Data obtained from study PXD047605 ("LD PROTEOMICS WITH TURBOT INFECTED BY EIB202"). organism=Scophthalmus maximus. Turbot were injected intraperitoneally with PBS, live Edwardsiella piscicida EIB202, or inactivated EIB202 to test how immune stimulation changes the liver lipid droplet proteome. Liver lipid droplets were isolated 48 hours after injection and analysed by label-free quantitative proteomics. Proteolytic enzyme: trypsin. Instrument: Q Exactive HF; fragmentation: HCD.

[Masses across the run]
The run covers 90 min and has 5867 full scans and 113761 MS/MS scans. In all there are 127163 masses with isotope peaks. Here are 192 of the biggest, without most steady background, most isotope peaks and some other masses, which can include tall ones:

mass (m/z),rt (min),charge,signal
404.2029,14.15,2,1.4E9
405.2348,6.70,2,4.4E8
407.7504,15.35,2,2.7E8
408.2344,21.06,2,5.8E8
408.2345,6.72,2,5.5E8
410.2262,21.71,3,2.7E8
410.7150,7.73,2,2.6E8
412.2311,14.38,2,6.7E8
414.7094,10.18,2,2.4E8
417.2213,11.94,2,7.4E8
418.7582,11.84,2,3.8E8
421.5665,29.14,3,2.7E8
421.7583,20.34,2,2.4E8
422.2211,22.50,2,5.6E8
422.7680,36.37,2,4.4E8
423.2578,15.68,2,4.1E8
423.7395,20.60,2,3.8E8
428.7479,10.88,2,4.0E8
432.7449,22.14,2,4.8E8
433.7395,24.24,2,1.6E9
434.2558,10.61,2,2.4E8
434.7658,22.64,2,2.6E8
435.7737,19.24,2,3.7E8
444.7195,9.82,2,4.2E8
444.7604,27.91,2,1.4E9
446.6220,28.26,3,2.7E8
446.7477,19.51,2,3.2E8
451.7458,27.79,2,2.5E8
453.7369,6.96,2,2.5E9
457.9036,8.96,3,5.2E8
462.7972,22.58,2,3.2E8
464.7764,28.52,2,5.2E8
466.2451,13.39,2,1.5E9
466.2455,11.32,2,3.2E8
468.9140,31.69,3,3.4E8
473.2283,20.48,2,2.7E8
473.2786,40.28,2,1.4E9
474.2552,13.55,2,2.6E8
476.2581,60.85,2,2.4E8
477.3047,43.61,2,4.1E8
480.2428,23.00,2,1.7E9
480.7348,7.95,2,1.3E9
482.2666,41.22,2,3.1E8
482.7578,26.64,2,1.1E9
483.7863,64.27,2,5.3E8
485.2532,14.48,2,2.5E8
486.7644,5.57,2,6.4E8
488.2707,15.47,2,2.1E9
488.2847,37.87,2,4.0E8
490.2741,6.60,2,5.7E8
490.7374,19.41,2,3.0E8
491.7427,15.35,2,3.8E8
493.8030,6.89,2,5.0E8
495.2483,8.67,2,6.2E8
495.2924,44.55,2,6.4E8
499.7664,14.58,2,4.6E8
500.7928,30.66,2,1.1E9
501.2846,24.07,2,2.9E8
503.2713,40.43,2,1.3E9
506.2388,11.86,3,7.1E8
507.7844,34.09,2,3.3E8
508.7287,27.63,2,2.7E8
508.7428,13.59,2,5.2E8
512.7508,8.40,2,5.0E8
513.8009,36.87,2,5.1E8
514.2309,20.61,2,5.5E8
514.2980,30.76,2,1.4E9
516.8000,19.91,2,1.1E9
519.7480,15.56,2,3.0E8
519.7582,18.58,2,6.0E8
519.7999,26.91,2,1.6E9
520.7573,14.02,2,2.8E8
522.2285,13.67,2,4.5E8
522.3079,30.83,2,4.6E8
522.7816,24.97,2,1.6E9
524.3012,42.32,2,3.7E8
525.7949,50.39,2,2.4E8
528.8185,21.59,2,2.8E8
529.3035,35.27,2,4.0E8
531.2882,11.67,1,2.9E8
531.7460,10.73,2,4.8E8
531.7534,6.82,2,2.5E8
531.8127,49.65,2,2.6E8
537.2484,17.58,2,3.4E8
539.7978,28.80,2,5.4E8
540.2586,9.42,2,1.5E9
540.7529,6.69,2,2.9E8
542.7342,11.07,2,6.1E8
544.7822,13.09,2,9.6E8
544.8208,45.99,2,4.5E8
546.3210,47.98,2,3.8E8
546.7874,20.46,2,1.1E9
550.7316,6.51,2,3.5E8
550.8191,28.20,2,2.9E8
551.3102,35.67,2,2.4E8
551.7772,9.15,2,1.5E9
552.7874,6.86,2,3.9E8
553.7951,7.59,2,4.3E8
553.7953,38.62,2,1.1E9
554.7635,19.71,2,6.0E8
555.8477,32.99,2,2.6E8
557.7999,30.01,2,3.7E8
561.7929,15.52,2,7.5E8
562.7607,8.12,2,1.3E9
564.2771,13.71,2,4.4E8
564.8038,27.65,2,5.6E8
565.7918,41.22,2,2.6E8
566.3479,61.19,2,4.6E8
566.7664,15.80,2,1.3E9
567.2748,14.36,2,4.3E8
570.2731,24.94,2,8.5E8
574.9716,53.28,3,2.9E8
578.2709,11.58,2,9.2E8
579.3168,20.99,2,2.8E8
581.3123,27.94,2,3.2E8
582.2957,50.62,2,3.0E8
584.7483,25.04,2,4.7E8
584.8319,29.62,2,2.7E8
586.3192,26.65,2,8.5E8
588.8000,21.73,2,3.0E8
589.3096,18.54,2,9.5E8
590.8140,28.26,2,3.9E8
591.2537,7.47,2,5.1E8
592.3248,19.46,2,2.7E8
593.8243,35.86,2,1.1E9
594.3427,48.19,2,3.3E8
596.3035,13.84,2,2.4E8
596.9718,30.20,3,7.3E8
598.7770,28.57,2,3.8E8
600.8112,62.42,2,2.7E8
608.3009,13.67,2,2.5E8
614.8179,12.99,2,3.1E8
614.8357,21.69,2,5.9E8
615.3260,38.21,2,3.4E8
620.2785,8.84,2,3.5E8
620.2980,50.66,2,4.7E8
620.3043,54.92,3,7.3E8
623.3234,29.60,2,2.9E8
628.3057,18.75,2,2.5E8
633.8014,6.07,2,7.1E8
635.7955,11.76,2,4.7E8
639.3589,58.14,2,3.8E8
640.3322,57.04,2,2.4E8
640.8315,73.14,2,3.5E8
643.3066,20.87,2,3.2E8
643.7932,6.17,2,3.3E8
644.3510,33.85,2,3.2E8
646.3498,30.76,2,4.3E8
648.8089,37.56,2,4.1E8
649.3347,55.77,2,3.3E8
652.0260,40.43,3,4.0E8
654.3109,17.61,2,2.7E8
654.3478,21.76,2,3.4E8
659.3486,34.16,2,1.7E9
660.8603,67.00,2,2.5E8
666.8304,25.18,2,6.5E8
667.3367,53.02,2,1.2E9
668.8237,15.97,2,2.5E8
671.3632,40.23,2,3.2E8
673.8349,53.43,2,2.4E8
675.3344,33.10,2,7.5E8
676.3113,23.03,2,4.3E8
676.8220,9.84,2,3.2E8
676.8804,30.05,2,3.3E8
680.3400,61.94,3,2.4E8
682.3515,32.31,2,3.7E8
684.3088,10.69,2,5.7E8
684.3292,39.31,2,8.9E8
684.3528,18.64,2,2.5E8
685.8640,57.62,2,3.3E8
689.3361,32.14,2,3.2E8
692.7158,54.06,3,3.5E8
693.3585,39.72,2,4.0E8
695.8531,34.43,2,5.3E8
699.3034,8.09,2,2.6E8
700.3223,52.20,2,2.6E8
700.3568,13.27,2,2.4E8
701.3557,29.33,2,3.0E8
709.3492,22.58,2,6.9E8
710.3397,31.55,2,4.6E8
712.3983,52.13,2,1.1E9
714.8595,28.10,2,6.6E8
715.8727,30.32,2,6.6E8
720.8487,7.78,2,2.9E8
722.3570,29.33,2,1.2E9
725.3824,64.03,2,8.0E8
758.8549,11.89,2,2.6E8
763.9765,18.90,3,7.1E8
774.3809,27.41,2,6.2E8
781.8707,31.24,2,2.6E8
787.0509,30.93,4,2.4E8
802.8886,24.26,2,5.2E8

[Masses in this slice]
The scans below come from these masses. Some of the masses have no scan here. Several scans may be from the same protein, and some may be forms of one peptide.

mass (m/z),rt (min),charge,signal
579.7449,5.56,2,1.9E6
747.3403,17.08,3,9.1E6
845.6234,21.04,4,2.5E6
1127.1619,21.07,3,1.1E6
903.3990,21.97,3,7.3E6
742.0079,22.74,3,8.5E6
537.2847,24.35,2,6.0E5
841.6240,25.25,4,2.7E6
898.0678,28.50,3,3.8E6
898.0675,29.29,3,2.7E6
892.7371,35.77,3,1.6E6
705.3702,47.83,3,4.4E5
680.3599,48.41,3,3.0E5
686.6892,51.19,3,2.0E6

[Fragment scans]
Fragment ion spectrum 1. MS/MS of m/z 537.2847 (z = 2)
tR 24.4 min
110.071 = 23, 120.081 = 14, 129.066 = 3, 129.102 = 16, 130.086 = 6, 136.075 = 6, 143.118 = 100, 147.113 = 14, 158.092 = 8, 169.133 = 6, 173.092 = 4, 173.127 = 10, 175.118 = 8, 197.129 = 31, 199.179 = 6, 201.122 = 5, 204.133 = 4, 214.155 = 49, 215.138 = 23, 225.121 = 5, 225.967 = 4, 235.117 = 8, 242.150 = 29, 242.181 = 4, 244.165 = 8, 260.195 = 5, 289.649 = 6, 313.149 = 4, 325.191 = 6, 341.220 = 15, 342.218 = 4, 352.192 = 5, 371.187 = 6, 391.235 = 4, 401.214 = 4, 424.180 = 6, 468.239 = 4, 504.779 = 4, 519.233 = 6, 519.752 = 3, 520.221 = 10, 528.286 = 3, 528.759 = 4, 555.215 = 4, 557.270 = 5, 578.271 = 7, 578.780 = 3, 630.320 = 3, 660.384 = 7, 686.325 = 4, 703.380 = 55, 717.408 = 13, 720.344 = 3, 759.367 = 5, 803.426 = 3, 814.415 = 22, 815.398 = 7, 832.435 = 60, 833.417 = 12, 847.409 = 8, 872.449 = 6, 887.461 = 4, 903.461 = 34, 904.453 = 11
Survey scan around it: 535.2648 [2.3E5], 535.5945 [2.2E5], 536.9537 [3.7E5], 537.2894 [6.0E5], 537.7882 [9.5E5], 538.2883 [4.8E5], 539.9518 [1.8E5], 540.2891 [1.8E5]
ID: (cam)-LAEPSQMLK (favoured)
From: Uncharacterized protein (F2P81_010614, A0A6A4T140), if the peptide is right
Explained peaks:
* 129.102 = y1-H2O+
* 130.086 = y1-NH3+
* 143.118 = a1+
* 147.113 = y1+
* 214.155 = a2+
* 242.150 = b2+
* 260.195 = y2+
* 313.149 = int. PSQ
* 352.192 = y6++
* 371.187 = b3+
* 391.235 = y3+
* 468.239 = b4+
* 528.286 = p-H2O++
* 557.270 = int. PSQML
* 703.380 = y6+
* 814.415 = y7-H2O+
* 815.398 = y7-NH3+
* 832.435 = y7+
* 903.461 = y8+

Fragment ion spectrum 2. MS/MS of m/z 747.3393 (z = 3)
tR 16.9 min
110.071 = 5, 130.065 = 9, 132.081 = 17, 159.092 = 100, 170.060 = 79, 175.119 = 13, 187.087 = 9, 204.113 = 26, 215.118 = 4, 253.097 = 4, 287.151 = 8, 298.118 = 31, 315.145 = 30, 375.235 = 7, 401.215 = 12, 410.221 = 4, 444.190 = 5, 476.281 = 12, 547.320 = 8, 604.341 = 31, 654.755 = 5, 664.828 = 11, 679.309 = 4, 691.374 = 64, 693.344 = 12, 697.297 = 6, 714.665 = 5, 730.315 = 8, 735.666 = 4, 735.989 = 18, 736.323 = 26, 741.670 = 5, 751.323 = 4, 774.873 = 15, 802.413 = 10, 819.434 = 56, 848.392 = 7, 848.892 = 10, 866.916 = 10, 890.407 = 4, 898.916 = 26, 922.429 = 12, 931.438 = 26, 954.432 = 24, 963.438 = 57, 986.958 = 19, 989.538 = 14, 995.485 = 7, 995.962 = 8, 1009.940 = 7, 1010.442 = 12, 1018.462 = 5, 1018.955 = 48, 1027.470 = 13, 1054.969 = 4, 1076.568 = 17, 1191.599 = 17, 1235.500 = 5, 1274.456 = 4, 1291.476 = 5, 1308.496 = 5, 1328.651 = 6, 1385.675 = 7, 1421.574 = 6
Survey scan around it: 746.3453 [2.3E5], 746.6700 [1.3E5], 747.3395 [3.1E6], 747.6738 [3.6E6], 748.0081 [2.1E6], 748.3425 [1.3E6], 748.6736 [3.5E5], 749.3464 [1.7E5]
ID: WQETM(ox)YGHDSGIQSGATTVR (secure)
From: Uncharacterized protein (F2P81_010614, A0A6A4T140)
Explained peaks:
* 110.071 = immonium H
* 159.092 = immonium W
* 175.119 = y1+
* 287.151 = a2+
* 298.118 = b2-NH3+
* 315.145 = b2+
* 375.235 = y3+
* 401.215 = y8-H2O++
* 410.221 = y8++
* 444.190 = b3+
* 476.281 = y4+
* 547.320 = y5+
* 604.341 = y6+
* 654.755 = b11++
* 664.828 = y13++
* 691.374 = y7+
* 693.344 = y14++
* 741.670 = p-NH3+++
* 774.873 = y15++
* 802.413 = y8-NH3+
* 819.434 = y8+
* 848.392 = y16++
* 848.892 = y16++ 13C
* 866.916 = y17-CH4SO++
* 890.407 = y17-NH3++
* 898.916 = y17++
* 931.438 = y18-CH4SO++
* 954.432 = y18-H2O++
* 963.438 = y18++
* 989.538 = y10+
* 1018.462 = y19-H2O++
* 1018.955 = y19-NH3++
* 1027.470 = y19++
* 1076.568 = y11+
* 1191.599 = y12+
* 1291.476 = b11-NH3+
* 1308.496 = b11+
* 1328.651 = y13+
* 1385.675 = y14+
* 1421.574 = b12+

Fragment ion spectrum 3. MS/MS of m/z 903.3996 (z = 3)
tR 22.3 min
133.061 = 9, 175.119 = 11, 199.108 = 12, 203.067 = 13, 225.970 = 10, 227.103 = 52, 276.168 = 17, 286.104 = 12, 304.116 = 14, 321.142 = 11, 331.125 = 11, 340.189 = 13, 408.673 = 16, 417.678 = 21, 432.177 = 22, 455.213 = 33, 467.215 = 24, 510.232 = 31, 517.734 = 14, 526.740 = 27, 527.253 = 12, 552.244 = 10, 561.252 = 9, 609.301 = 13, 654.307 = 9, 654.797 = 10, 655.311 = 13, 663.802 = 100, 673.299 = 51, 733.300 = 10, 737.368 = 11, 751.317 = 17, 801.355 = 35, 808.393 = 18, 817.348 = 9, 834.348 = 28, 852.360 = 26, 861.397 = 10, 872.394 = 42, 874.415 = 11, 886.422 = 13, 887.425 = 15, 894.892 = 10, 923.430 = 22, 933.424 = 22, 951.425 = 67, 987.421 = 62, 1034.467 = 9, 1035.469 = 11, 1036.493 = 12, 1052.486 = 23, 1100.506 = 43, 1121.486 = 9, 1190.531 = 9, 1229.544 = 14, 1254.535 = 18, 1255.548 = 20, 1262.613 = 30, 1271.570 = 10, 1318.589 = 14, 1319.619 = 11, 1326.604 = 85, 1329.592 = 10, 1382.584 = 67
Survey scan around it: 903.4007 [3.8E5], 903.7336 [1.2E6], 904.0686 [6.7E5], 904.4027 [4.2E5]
ID: HYTM(ox)TTTVTSDQPELDAQYSM(ox)TR (secure)
From: Uncharacterized protein (F2P81_010614, A0A6A4T140)
Explained peaks:
* 175.119 = y1+
* 199.108 = int. PE-CO
* 203.067 = int. SD
* 227.103 = int. PE
* 276.168 = y2+
* 286.104 = int. TSD-H2O
* 304.116 = int. TSD
* 331.125 = int. SDQ
* 340.189 = int. PEL
* 417.678 = b7-H2O++
* 432.177 = int. TSDQ
* 455.213 = int. PELD
* 467.215 = b8-H2O++
* 510.232 = y4+
* 517.734 = b9-H2O++
* 526.740 = b9++
* 561.252 = b10-H2O++
* 609.301 = y5-CH4SO+
* 654.307 = int. PELDAQ
* 654.797 = y11-H2O++
* 663.802 = y11++
* 673.299 = y5+
* 733.300 = b6-H2O+
* 751.317 = b6+
* 801.355 = y6+
* 808.393 = y7-CH4SO+
* 834.348 = b7-H2O+
* 852.360 = b7+
* 861.397 = b15++
* 872.394 = y7+
* 887.425 = b8-CH4SO+
* 923.430 = a8+
* 933.424 = b8-H2O+
* 951.425 = b8+
* 987.421 = y8+
* 1034.467 = b9-H2O+
* 1035.469 = b9-H2O+ 13C
* 1052.486 = b9+
* 1100.506 = y9+
* 1121.486 = b10-H2O+
* 1190.531 = b11-CH4SO+
* 1229.544 = y10+
* 1254.535 = b11+
* 1255.548 = b11+ 13C
* 1318.589 = b12-CH4SO+
* 1326.604 = y11+
* 1382.584 = b12+

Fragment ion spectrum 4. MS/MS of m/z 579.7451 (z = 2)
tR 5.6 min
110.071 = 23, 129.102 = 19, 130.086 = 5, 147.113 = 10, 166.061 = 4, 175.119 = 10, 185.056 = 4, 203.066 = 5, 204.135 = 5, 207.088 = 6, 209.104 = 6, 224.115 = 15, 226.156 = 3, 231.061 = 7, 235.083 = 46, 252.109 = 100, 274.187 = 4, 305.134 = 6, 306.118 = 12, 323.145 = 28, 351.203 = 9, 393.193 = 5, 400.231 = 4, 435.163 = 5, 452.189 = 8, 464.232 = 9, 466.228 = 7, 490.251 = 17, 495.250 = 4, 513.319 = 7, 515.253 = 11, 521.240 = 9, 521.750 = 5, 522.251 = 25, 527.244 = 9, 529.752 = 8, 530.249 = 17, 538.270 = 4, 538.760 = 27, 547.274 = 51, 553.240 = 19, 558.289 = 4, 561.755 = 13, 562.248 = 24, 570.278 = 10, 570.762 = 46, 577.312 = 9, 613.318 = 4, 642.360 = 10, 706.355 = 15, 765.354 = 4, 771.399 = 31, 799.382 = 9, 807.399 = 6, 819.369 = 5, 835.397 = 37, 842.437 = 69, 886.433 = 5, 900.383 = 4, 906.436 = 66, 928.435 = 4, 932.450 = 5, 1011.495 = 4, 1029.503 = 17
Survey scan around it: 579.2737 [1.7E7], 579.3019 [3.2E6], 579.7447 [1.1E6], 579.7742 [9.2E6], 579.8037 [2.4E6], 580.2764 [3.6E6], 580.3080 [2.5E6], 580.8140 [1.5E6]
ID: DDEGEYTTTK (probable)
From: Uncharacterized protein (F2P81_010614, A0A6A4T140)
Explained peaks:
* 129.102 = y1-H2O+
* 130.086 = y1-NH3+
* 147.113 = y1+
* 203.066 = a2+
* 231.061 = b2+
* 613.318 = y5+
* 799.382 = y7+
Probably co-isolated: NHAEELAAM(ox)R, 2+, precursor 579.27. Ions: y1+ 175.119, b2+ 252.109, b3+ 323.145, y3+ 393.193, b4+ 452.189, y4+ 464.232, y5+ 577.312, y6+ 706.355, b7+ 765.354, y7+ 835.397, y8+ 906.436

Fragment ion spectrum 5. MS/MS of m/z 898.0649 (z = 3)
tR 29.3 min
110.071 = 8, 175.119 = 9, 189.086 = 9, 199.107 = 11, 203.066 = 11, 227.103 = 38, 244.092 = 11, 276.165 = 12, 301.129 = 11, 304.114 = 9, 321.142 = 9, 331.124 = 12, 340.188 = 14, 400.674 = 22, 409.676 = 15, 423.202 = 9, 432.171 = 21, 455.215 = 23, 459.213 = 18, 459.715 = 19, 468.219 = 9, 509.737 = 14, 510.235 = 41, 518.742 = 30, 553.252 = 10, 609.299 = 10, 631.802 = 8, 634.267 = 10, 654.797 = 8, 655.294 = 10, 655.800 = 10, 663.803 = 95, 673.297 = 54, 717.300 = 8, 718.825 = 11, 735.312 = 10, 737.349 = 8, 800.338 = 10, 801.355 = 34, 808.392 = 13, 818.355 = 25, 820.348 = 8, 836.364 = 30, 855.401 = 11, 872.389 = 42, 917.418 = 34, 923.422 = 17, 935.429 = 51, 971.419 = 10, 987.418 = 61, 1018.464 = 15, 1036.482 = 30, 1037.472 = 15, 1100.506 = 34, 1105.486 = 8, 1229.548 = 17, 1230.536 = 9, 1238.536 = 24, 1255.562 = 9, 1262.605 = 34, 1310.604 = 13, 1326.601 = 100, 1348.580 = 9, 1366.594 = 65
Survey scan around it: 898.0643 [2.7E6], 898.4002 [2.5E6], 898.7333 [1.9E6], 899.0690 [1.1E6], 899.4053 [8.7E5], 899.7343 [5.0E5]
Relative to scan 3, the neutral mass is about 16.00 Da lighter. Shared peaks include that scan's y5+, y6+, y7+, y8+, y9+, y10+, y11+ and y11++. Shifted by that mass, divided by the ion's charge: that scan's b6+ to 735.312, b7+ to 836.364, b8+ to 935.429, b9+ to 1036.482, b9++ to 518.742.
ID: HYTMTTTVTSDQPELDAQYSM(ox)TR (secure)
From: Uncharacterized protein (F2P81_010614, A0A6A4T140)
Explained peaks:
* 110.071 = immonium H
* 175.119 = y1+
* 189.086 = int. TS
* 199.107 = int. PE-CO
* 203.066 = int. SD
* 227.103 = int. PE
* 244.092 = int. DQ
* 276.165 = y2+
* 301.129 = b2+
* 304.114 = int. TSD
* 331.124 = int. SDQ
* 340.188 = int. PEL
* 409.676 = b7-H2O++
* 423.202 = y3+
* 432.171 = int. TSDQ
* 455.215 = int. PELD
* 459.213 = b8-H2O++
* 459.715 = b8-H2O++ 13C
* 468.219 = b8++
* 509.737 = b9-H2O++
* 510.235 = y4+
* 518.742 = b9++
* 553.252 = b10-H2O++
* 609.299 = y5-CH4SO+
* 631.802 = y11-CH4SO++
* 634.267 = b5+
* 654.797 = y11-H2O++
* 655.294 = y5-H2O+
* 663.803 = y11++
* 673.297 = y5+
* 717.300 = b6-H2O+
* 718.825 = y12-H2O++
* 735.312 = b6+
* 801.355 = y6+
* 808.392 = y7-CH4SO+
* 818.355 = b7-H2O+
* 820.348 = y14-NH3++
* 836.364 = b7+
* 872.389 = y7+
* 917.418 = b8-H2O+
* 923.422 = y8-CH4SO+
* 935.429 = b8+
* 987.418 = y8+
* 1018.464 = b9-H2O+
* 1036.482 = b9+
* 1100.506 = y9+
* 1105.486 = b10-H2O+
* 1229.548 = y10+
* 1238.536 = b11+
* 1262.605 = y11-CH4SO+
* 1326.601 = y11+
* 1348.580 = b12-H2O+
* 1366.594 = b12+

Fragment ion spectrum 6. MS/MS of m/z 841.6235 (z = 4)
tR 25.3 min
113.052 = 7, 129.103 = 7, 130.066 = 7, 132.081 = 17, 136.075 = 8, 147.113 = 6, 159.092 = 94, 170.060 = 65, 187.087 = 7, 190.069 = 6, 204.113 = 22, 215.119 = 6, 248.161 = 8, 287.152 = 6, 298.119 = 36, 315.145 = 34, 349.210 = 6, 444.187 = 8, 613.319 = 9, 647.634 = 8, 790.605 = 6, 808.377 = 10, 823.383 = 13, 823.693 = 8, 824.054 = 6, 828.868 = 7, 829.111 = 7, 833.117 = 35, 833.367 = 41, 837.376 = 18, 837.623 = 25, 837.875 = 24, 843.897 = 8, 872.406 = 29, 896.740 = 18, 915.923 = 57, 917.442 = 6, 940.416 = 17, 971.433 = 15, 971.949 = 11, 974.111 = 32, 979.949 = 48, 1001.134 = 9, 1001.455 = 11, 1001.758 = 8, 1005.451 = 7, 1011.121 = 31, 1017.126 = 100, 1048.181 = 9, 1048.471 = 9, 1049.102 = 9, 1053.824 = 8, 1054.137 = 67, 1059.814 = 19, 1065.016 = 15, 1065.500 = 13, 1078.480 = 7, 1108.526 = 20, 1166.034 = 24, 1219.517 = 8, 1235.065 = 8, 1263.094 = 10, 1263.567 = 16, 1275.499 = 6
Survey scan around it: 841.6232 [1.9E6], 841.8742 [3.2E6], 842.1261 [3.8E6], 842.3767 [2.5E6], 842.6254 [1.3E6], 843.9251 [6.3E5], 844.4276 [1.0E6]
ID: WQETMYGHDSGIQSGATTVRDDEGEYTTTK (secure)
From: Uncharacterized protein (F2P81_010614, A0A6A4T140)
Explained peaks:
* 129.103 = y1-H2O+
* 136.075 = immonium Y
* 147.113 = y1+
* 159.092 = immonium W
* 248.161 = y2+
* 287.152 = a2+
* 298.119 = b2-NH3+
* 315.145 = b2+
* 349.210 = y3+
* 444.187 = b3+
* 613.319 = y5+
* 808.377 = y14++
* 823.383 = y23+++
* 837.376 = p-NH3++++
* 837.623 = p-NH3++++ 13C
* 837.875 = p-NH3++++ 13C2
* 843.897 = y15++
* 872.406 = y16++
* 896.740 = y25+++
* 915.923 = y17++
* 940.416 = y26+++
* 971.433 = y18-NH3++
* 974.111 = y27+++
* 979.949 = y18++
* 1017.126 = y28+++
* 1059.814 = y29+++
* 1065.016 = y20++
* 1108.526 = y21++
* 1166.034 = y22++
* 1263.094 = y24++
* 1275.499 = b11-NH3+

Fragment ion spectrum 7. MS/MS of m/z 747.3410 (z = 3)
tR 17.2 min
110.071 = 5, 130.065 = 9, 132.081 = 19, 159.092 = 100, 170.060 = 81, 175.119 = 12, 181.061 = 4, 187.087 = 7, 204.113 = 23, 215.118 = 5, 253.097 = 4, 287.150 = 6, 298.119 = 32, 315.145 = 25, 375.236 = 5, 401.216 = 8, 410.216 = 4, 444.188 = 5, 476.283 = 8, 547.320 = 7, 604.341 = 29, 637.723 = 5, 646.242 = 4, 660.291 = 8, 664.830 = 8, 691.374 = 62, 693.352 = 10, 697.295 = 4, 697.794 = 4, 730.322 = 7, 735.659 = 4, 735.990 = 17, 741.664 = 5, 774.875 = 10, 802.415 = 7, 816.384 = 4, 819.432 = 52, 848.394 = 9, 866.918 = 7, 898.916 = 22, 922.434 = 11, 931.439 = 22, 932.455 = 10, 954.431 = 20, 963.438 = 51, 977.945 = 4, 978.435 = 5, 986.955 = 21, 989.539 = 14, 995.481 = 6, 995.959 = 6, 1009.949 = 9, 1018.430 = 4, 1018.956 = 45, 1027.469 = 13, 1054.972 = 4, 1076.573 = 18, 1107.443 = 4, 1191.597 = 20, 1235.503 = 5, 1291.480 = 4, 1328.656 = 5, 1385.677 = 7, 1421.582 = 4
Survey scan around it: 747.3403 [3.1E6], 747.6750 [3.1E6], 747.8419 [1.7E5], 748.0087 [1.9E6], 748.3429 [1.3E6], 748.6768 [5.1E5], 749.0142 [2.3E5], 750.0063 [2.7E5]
The same precursor as scan 2 and at about the same time. The peaks in common include that scan's y13+, y13++, y14+, y15++, y16++, y17++, y18++ and y19++.
ID: WQETM(ox)YGHDSGIQSGATTVR (secure)
From: Uncharacterized protein (F2P81_010614, A0A6A4T140)
Explained peaks:
* 110.071 = immonium H
* 159.092 = immonium W
* 175.119 = y1+
* 287.150 = a2+
* 298.119 = b2-NH3+
* 315.145 = b2+
* 375.236 = y3+
* 401.216 = y8-H2O++
* 410.216 = y8++
* 444.188 = b3+
* 476.283 = y4+
* 547.320 = y5+
* 604.341 = y6+
* 646.242 = b11-NH3++
* 664.830 = y13++
* 691.374 = y7+
* 741.664 = p-NH3+++
* 774.875 = y15++
* 819.432 = y8+
* 848.394 = y16++
* 866.918 = y17-CH4SO++
* 898.916 = y17++
* 931.439 = y18-CH4SO++
* 954.431 = y18-H2O++
* 963.438 = y18++
* 989.539 = y10+
* 1018.956 = y19-NH3++
* 1027.469 = y19++
* 1076.573 = y11+
* 1191.597 = y12+
* 1291.480 = b11-NH3+
* 1328.656 = y13+
* 1385.677 = y14+
* 1421.582 = b12+

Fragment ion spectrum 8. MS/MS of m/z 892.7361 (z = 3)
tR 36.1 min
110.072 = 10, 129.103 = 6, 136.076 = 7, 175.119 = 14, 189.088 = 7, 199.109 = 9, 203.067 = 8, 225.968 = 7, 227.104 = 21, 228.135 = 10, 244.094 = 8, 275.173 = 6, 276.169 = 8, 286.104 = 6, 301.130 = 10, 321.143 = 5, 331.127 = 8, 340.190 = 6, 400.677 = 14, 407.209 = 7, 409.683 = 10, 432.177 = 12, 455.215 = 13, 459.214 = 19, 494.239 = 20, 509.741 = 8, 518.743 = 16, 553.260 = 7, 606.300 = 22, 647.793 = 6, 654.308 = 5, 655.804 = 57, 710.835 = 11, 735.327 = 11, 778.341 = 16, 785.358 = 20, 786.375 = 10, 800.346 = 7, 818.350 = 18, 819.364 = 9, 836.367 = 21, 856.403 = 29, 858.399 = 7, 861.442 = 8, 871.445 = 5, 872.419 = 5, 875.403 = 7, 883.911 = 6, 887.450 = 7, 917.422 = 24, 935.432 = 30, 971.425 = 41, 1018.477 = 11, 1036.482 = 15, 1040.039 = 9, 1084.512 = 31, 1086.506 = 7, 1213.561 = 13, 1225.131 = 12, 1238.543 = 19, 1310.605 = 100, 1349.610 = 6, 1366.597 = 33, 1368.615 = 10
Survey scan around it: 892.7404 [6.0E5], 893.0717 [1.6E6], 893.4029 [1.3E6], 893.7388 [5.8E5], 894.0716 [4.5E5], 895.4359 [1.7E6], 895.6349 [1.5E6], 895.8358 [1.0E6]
Relative to scan 5, the neutral mass is about 15.99 Da lighter. The peaks in common include that scan's b7+, b8+, b9+, b9++, b11+, b12+, y1+ and y2+. Moved by the same mass: that scan's y3+ to 407.209, y4+ to 494.239, y6+ to 785.358, y7+ to 856.403, y8+ to 971.425.
ID: HYTMTTTVTSDQPELDAQYSMTR (secure)
From: Uncharacterized protein (F2P81_010614, A0A6A4T140)
Explained peaks:
* 110.072 = immonium H
* 136.076 = immonium Y
* 175.119 = y1+
* 189.088 = int. TS
* 199.109 = int. PE-CO
* 203.067 = int. SD
* 227.104 = int. PE
* 244.094 = int. DQ
* 276.169 = y2+
* 301.130 = b2+
* 331.127 = int. SDQ
* 340.190 = int. PEL
* 407.209 = y3+
* 409.683 = b7-H2O++
* 432.177 = int. TSDQ
* 455.215 = int. PELD
* 459.214 = b8-H2O++
* 494.239 = y4+
* 509.741 = b9-H2O++
* 518.743 = b9++
* 553.260 = b10-H2O++
* 654.308 = int. PELDAQ
* 655.804 = y11++
* 710.835 = y12-H2O++
* 735.327 = b6+
* 785.358 = y6+
* 818.350 = b7-H2O+
* 836.367 = b7+
* 856.403 = y7+
* 917.422 = b8-H2O+
* 935.432 = b8+
* 971.425 = y8+
* 1018.477 = b9-H2O+
* 1036.482 = b9+
* 1084.512 = y9+
* 1213.561 = y10+
* 1238.543 = b11+
* 1310.605 = y11+
* 1366.597 = b12+

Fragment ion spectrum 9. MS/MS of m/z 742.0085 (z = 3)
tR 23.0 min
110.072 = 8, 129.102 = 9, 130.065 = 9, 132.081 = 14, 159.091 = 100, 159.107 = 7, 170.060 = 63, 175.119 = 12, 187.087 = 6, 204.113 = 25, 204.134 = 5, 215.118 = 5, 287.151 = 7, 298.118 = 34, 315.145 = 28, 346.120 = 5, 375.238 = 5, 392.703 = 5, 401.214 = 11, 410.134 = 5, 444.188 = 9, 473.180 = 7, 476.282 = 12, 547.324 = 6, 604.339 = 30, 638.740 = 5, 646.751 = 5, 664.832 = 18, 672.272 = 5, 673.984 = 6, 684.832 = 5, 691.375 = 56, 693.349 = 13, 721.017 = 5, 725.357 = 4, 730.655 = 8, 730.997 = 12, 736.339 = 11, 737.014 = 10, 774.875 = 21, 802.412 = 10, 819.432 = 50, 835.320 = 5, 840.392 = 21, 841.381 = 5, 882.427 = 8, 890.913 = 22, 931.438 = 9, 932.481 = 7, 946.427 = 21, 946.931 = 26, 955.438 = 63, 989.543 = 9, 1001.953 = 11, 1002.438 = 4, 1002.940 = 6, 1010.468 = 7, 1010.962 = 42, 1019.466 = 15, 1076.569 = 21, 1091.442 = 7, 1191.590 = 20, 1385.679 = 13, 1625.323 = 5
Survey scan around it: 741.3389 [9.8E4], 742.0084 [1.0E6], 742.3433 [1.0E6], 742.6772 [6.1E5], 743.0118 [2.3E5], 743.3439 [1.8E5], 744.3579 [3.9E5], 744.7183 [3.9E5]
Against scan 2, this peptide measures about 15.99 Da lighter. The peaks in common include scan 2's y8+, y10+, y11+, y12+, y13++, y14+, y14++ and y15++. Shifted by that mass, divided by the ion's charge: scan 2's b11++ to 646.751, y16++ to 840.392, y17++ to 890.913, y18++ to 955.438, y19++ to 1019.466.
ID: WQETMYGHDSGIQSGATTVR (secure)
From: Uncharacterized protein (F2P81_010614, A0A6A4T140)
Explained peaks:
* 110.072 = immonium H
* 159.091 = immonium W
* 175.119 = y1+
* 287.151 = a2+
* 298.118 = b2-NH3+
* 315.145 = b2+
* 375.238 = y3+
* 401.214 = y8-H2O++
* 444.188 = b3+
* 473.180 = int. YGHD
* 476.282 = y4+
* 547.324 = y5+
* 604.339 = y6+
* 646.751 = b11++
* 664.832 = y13++
* 684.832 = y14-NH3++
* 691.375 = y7+
* 693.349 = y14++
* 736.339 = p-NH3+++
* 774.875 = y15++
* 802.412 = y8-NH3+
* 819.432 = y8+
* 840.392 = y16++
* 890.913 = y17++
* 946.427 = y18-H2O++
* 946.931 = y18-NH3++
* 955.438 = y18++
* 989.543 = y10+
* 1010.468 = y19-H2O++
* 1010.962 = y19-NH3++
* 1019.466 = y19++
* 1076.569 = y11+
* 1191.590 = y12+
* 1385.679 = y14+

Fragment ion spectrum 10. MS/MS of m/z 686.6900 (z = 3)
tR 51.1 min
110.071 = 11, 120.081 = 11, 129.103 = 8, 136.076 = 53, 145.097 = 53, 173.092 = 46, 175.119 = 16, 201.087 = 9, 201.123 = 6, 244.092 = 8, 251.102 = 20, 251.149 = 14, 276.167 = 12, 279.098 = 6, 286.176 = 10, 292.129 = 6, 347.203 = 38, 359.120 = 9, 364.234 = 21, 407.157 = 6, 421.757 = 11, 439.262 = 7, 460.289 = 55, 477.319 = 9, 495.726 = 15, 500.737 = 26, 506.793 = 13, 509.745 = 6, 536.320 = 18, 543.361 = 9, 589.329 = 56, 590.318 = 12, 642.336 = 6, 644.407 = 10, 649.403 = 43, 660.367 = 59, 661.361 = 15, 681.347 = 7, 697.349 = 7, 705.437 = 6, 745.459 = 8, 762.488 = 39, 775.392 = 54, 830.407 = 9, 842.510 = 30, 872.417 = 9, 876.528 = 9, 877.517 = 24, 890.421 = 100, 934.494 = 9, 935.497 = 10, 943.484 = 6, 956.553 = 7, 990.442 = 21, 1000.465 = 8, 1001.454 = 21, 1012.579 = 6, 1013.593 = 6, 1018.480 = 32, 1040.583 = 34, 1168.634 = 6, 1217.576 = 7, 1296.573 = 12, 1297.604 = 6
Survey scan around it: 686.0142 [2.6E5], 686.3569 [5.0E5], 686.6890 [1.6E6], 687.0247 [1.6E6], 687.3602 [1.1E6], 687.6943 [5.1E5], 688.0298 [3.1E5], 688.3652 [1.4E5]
ID: TAIIHLIN(deam)YQDDAELATR (secure)
From: Uncharacterized protein (F2P81_010614, A0A6A4T140)
Explained peaks:
* 110.071 = immonium H
* 136.076 = immonium Y
* 145.097 = a2+
* 173.092 = b2+
* 175.119 = y1+
* 201.087 = int. AE
* 244.092 = int. QD
* 251.102 = int. N(deam)Y-CO
* 251.149 = int. IH
* 276.167 = y2+
* 279.098 = int. N(deam)Y
* 286.176 = b3+
* 292.129 = int. YQ
* 347.203 = y3+
* 359.120 = int. QDD
* 364.234 = int. IIH
* 407.157 = int. N(deam)YQ
* 439.262 = b8++
* 460.289 = y4+
* 477.319 = int. IIHL
* 500.737 = y9-H2O++
* 509.745 = y9++
* 536.320 = b5+
* 589.329 = y5+
* 642.336 = b11++
* 649.403 = b6+
* 660.367 = y6+
* 762.488 = b7+
* 775.392 = y7+
* 830.407 = y14++
* 872.417 = y8-H2O+
* 877.517 = b8+
* 890.421 = y8+
* 943.484 = y16++
* 1000.465 = y9-H2O+
* 1001.454 = y9-NH3+
* 1012.579 = a9+
* 1018.480 = y9+
* 1040.583 = b9+
* 1168.634 = b10+
* 1296.573 = y11+

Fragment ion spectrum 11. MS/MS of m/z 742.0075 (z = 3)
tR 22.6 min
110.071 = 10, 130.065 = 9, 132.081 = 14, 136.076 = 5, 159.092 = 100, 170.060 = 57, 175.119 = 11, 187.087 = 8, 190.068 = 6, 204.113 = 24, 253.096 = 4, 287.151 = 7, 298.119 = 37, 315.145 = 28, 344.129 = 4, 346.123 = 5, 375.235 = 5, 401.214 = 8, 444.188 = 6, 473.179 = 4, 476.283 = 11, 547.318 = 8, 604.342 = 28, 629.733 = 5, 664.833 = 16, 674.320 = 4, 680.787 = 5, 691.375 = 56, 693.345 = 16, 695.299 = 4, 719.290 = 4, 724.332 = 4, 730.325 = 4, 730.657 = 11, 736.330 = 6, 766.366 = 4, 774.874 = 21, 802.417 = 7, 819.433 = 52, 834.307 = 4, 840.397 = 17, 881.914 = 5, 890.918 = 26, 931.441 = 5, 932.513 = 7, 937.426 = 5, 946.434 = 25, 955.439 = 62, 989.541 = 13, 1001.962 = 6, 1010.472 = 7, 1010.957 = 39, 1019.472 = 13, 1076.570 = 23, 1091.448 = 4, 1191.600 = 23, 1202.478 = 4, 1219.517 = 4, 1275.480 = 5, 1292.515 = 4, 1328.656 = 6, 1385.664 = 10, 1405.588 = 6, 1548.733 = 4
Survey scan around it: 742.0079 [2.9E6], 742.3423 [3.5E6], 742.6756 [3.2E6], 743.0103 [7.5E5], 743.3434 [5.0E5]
Same precursor as scan 9 and at about the same time. The peaks in common include that scan's y13++, y14+, y14++, y15++, y16++, y17++, y18++ and y19++.
ID: WQETMYGHDSGIQSGATTVR (secure)
From: Uncharacterized protein (F2P81_010614, A0A6A4T140)
Explained peaks:
* 110.071 = immonium H
* 136.076 = immonium Y
* 159.092 = immonium W
* 175.119 = y1+
* 287.151 = a2+
* 298.119 = b2-NH3+
* 315.145 = b2+
* 375.235 = y3+
* 401.214 = y8-H2O++
* 444.188 = b3+
* 473.179 = int. YGHD
* 476.283 = y4+
* 547.318 = y5+
* 604.342 = y6+
* 664.833 = y13++
* 691.375 = y7+
* 693.345 = y14++
* 736.330 = p-NH3+++
* 766.366 = y15-NH3++
* 774.874 = y15++
* 802.417 = y8-NH3+
* 819.433 = y8+
* 840.397 = y16++
* 881.914 = y17-H2O++
* 890.918 = y17++
* 932.513 = y9+
* 946.434 = y18-H2O++
* 955.439 = y18++
* 989.541 = y10+
* 1010.472 = y19-H2O++
* 1010.957 = y19-NH3++
* 1019.472 = y19++
* 1076.570 = y11+
* 1191.600 = y12+
* 1275.480 = b11-NH3+
* 1292.515 = b11+
* 1328.656 = y13+
* 1385.664 = y14+
* 1405.588 = b12+
* 1548.733 = y15+

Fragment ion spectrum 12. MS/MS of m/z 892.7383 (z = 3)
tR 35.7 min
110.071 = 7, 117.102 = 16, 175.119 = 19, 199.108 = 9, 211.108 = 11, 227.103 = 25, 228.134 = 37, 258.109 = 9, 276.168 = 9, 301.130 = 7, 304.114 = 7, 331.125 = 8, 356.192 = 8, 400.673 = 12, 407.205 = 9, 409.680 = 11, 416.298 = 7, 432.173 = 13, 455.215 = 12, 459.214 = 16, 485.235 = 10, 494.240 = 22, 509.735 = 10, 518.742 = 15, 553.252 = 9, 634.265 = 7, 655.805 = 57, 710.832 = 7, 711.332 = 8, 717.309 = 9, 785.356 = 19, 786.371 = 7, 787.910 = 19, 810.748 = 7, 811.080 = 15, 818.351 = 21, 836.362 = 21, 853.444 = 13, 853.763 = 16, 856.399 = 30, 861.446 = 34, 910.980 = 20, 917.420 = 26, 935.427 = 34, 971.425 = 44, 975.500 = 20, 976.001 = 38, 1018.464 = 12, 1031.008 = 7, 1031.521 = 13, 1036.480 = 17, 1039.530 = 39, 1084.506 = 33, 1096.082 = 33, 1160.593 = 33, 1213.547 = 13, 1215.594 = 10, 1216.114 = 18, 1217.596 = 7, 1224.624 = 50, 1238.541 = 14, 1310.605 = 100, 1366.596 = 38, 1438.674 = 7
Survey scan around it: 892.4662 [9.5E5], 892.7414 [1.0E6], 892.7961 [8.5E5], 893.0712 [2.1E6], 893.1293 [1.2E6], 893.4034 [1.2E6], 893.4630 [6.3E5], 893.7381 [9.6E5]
The same precursor as scan 8 and at about the same time. Recurring here: that scan's y4+, y6+, y7+, y8+, y9+, y10+, y11+ and y11++.
ID: HYTMTTTVTSDQPELDAQYSMTR (secure)
From: Uncharacterized protein (F2P81_010614, A0A6A4T140)
Explained peaks:
* 110.071 = immonium H
* 175.119 = y1+
* 199.108 = int. PE-CO
* 227.103 = int. PE
* 258.109 = b4-H2O++
* 276.168 = y2+
* 301.130 = b2+
* 304.114 = int. TSD
* 331.125 = int. SDQ
* 407.205 = y3+
* 409.680 = b7-H2O++
* 432.173 = int. TSDQ
* 455.215 = int. PELD
* 459.214 = b8-H2O++
* 494.240 = y4+
* 509.735 = b9-H2O++
* 518.742 = b9++
* 553.252 = b10-H2O++
* 634.265 = b5+
* 655.805 = y11++
* 710.832 = y12-H2O++
* 711.332 = y12-H2O++ 13C
* 717.309 = b6-H2O+
* 785.356 = y6+
* 818.351 = b7-H2O+
* 836.362 = b7+
* 856.399 = y7+
* 917.420 = b8-H2O+
* 935.427 = b8+
* 971.425 = y8+
* 1018.464 = b9-H2O+
* 1036.480 = b9+
* 1084.506 = y9+
* 1213.547 = y10+
* 1238.541 = b11+
* 1310.605 = y11+
* 1366.596 = b12+
* 1438.674 = y12+

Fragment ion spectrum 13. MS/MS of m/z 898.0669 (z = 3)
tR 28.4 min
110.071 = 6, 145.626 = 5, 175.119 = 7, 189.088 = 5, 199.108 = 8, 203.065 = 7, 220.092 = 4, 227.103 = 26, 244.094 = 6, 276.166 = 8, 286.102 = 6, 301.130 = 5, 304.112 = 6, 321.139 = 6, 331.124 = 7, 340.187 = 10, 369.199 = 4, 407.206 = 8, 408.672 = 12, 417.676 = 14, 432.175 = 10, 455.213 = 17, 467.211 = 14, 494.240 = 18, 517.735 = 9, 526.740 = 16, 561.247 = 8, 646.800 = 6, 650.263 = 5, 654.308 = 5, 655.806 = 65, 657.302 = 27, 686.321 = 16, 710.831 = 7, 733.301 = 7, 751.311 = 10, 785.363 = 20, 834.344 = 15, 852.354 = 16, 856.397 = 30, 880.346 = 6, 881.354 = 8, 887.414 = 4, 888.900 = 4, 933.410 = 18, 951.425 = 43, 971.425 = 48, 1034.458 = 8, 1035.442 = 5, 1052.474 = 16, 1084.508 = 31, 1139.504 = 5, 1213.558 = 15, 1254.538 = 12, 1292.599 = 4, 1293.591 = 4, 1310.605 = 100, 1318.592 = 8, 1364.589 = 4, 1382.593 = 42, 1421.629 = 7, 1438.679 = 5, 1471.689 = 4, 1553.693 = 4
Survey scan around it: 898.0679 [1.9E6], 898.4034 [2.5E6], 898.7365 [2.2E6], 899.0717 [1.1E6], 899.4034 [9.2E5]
Same precursor as scan 5. A modification may sit on another residue here, which would move the fragments between the two sites. Shared peaks include that scan's b2+, y1+ and y2+.
ID: HYTM(ox)TTTVTSDQPELDAQYSMTR (secure)
From: Uncharacterized protein (F2P81_010614, A0A6A4T140)
Explained peaks:
* 110.071 = immonium H
* 175.119 = y1+
* 189.088 = int. TS
* 199.108 = int. PE-CO
* 203.065 = int. SD
* 227.103 = int. PE
* 244.094 = int. DQ
* 276.166 = y2+
* 286.102 = int. TSD-H2O
* 301.130 = b2+
* 304.112 = int. TSD
* 331.124 = int. SDQ
* 340.187 = int. PEL
* 407.206 = y3+
* 417.676 = b7-H2O++
* 432.175 = int. TSDQ
* 455.213 = int. PELD
* 467.211 = b8-H2O++
* 494.240 = y4+
* 517.735 = b9-H2O++
* 526.740 = b9++
* 561.247 = b10-H2O++
* 646.800 = y11-H2O++
* 650.263 = b5+
* 654.308 = int. PELDAQ
* 655.806 = y11++
* 657.302 = y5+
* 710.831 = y12-H2O++
* 733.301 = b6-H2O+
* 751.311 = b6+
* 785.363 = y6+
* 834.344 = b7-H2O+
* 852.354 = b7+
* 856.397 = y7+
* 933.410 = b8-H2O+
* 951.425 = b8+
* 971.425 = y8+
* 1034.458 = b9-H2O+
* 1052.474 = b9+
* 1084.508 = y9+
* 1139.504 = b10+
* 1213.558 = y10+
* 1254.538 = b11+
* 1292.599 = y11-H2O+
* 1293.591 = y11-NH3+
* 1310.605 = y11+
* 1318.592 = b12-CH4SO+
* 1364.589 = b12-H2O+
* 1382.593 = b12+
* 1421.629 = y12-NH3+
* 1438.679 = y12+
* 1553.693 = y13+

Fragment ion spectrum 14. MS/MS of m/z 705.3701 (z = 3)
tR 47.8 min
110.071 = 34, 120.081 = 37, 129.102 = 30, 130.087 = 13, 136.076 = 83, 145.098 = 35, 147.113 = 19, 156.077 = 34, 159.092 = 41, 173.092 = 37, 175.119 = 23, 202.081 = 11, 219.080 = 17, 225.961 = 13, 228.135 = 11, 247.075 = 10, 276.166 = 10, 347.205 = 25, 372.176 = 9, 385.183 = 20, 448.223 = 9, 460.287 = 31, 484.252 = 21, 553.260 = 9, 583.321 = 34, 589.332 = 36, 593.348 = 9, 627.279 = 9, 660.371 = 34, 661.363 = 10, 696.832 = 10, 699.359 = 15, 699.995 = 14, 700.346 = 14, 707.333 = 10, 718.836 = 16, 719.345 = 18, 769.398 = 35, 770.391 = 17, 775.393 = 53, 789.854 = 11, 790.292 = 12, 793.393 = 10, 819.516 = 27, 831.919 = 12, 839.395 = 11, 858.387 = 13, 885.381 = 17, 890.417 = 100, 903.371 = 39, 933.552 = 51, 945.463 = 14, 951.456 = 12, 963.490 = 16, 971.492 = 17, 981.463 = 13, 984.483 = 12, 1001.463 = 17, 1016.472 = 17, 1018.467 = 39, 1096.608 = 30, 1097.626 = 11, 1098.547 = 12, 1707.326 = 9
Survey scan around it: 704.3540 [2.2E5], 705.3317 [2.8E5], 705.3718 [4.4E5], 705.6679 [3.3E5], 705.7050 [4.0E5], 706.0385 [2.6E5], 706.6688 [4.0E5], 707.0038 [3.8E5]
Relative to scan 10, this peptide measures about 56.04 Da heavier. Shared peaks include that scan's y2+, y3+, y4+, y5+, y6+, y7+, y8+ and y9+. Moved by the same mass, divided by the ion's charge: that scan's b8+ to 933.552, b9+ to 1096.608, y16++ to 971.492.
ID: TAIIH(cam)LINYQDDAELATR (favoured)
From: Uncharacterized protein (F2P81_010614, A0A6A4T140), if the peptide is right
Explained peaks:
* 110.071 = immonium H
* 136.076 = immonium Y
* 145.098 = a2+
* 173.092 = b2+
* 175.119 = y1+
* 228.135 = int. IN
* 276.166 = y2+
* 347.205 = y3+
* 460.287 = y4+
* 589.332 = y5+
* 593.348 = b5+
* 660.371 = y6+
* 699.359 = p-H2O+++
* 719.345 = b12-NH3++
* 775.393 = y7+
* 819.516 = b7+
* 890.417 = y8+
* 933.552 = b8+
* 971.492 = y16++
* 1001.463 = y9-NH3+
* 1018.467 = y9+
* 1096.608 = b9+

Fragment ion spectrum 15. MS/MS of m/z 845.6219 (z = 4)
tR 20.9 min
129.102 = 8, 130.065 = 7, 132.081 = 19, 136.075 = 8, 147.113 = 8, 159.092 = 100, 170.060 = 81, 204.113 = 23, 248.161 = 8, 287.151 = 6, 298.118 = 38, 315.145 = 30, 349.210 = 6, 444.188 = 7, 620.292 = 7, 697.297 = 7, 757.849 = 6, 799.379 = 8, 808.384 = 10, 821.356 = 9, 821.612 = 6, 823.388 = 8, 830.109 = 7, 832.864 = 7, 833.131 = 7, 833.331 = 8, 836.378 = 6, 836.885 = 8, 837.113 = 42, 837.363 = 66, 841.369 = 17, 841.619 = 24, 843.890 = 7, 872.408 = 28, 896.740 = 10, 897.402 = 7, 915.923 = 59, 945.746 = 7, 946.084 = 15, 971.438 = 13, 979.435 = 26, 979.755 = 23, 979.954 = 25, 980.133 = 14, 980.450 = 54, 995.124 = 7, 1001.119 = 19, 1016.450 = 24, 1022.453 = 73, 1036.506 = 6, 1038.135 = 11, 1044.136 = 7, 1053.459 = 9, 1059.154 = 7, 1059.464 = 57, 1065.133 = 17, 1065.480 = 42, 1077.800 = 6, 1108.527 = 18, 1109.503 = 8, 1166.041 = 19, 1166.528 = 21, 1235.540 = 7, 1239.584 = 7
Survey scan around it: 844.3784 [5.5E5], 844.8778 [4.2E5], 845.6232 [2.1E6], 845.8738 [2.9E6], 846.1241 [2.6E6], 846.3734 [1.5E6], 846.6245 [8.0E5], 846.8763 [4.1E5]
Compared with scan 6, the neutral mass is about 15.99 Da heavier. The peaks in common include that scan's y15++, y16++, y17++, y18++, y21++, y22++, y23+++ and y25+++. Shifted by that mass, divided by the ion's charge: that scan's y26+++ to 945.746, y27+++ to 979.435, y28+++ to 1022.453, y29+++ to 1065.133.
ID: WQETM(ox)YGHDSGIQSGATTVRDDEGEYTTTK (secure)
From: Uncharacterized protein (F2P81_010614, A0A6A4T140)
Explained peaks:
* 129.102 = y1-H2O+
* 136.075 = immonium Y
* 147.113 = y1+
* 159.092 = immonium W
* 248.161 = y2+
* 287.151 = a2+
* 298.118 = b2-NH3+
* 315.145 = b2+
* 349.210 = y3+
* 444.188 = b3+
* 757.849 = y13++
* 799.379 = y7+
* 808.384 = y14++
* 823.388 = y23+++
* 841.369 = p-NH3++++
* 841.619 = p-NH3++++ 13C
* 843.890 = y15++
* 872.408 = y16++
* 896.740 = y25+++
* 915.923 = y17++
* 945.746 = y26+++
* 946.084 = y26+++ 13C
* 971.438 = y18-NH3++
* 979.435 = y27+++
* 979.954 = y18++
* 980.450 = y18++ 13C
* 1022.453 = y28+++
* 1036.506 = y19++
* 1065.133 = y29+++
* 1108.527 = y21++
* 1166.041 = y22++

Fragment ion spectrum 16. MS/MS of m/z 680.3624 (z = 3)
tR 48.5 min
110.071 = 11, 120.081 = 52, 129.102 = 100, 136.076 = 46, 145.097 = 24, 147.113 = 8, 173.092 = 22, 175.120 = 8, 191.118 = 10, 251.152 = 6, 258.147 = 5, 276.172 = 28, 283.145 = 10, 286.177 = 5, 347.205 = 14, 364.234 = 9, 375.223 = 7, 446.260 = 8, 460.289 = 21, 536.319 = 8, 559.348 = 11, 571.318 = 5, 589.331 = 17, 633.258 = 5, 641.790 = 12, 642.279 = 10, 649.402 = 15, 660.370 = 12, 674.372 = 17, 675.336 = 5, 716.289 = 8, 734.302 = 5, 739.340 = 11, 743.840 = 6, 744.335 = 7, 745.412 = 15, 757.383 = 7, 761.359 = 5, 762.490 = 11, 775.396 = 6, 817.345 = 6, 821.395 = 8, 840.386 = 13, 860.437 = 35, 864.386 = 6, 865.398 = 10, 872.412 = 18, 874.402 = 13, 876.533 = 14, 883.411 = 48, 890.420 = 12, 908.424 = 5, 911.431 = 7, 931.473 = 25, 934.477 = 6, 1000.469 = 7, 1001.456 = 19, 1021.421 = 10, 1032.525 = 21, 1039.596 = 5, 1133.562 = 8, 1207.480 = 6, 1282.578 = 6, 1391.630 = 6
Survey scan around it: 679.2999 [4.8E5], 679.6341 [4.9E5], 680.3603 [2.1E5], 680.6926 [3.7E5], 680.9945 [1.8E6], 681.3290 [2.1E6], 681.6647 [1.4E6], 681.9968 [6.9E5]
ID: no reliable match

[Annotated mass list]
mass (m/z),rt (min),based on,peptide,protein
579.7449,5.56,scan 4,DDEGEYTTTK,Uncharacterized protein (A0A6A4T140)
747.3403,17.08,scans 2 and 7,WQETM(ox)YGHDSGIQSGATTVR,Uncharacterized protein (A0A6A4T140)
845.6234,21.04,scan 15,WQETM(ox)YGHDSGIQSGATTVRDDEGEYTTTK,Uncharacterized protein (A0A6A4T140)
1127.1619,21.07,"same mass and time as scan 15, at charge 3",WQETM(ox)YGHDSGIQSGATTVRDDEGEYTTTK,Uncharacterized protein (A0A6A4T140)
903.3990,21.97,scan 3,HYTM(ox)TTTVTSDQPELDAQYSM(ox)TR,Uncharacterized protein (A0A6A4T140)
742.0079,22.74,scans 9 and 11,WQETMYGHDSGIQSGATTVR,Uncharacterized protein (A0A6A4T140)
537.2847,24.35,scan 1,(cam)-LAEPSQMLK (uncertain),"Uncharacterized protein (A0A6A4T140), if the peptide is right"
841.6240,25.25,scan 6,WQETMYGHDSGIQSGATTVRDDEGEYTTTK,Uncharacterized protein (A0A6A4T140)
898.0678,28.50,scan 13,HYTM(ox)TTTVTSDQPELDAQYSMTR,Uncharacterized protein (A0A6A4T140)
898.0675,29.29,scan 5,HYTMTTTVTSDQPELDAQYSM(ox)TR,Uncharacterized protein (A0A6A4T140)
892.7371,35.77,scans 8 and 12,HYTMTTTVTSDQPELDAQYSMTR,Uncharacterized protein (A0A6A4T140)
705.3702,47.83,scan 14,TAIIH(cam)LINYQDDAELATR (uncertain),"Uncharacterized protein (A0A6A4T140), if the peptide is right"
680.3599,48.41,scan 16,unknown,-
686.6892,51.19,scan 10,TAIIHLIN(deam)YQDDAELATR,Uncharacterized protein (A0A6A4T140)

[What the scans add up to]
- Scans 2, 3, 4, 5, 6, 7, 8, 9, 10, 11, 12, 13 and 15: 5 peptides of Uncharacterized protein (F2P81_010614, A0A6A4T140). These scans cover residues 16-68 and 112-129 of its 708 residues. Scans 1 and 14 may belong here too.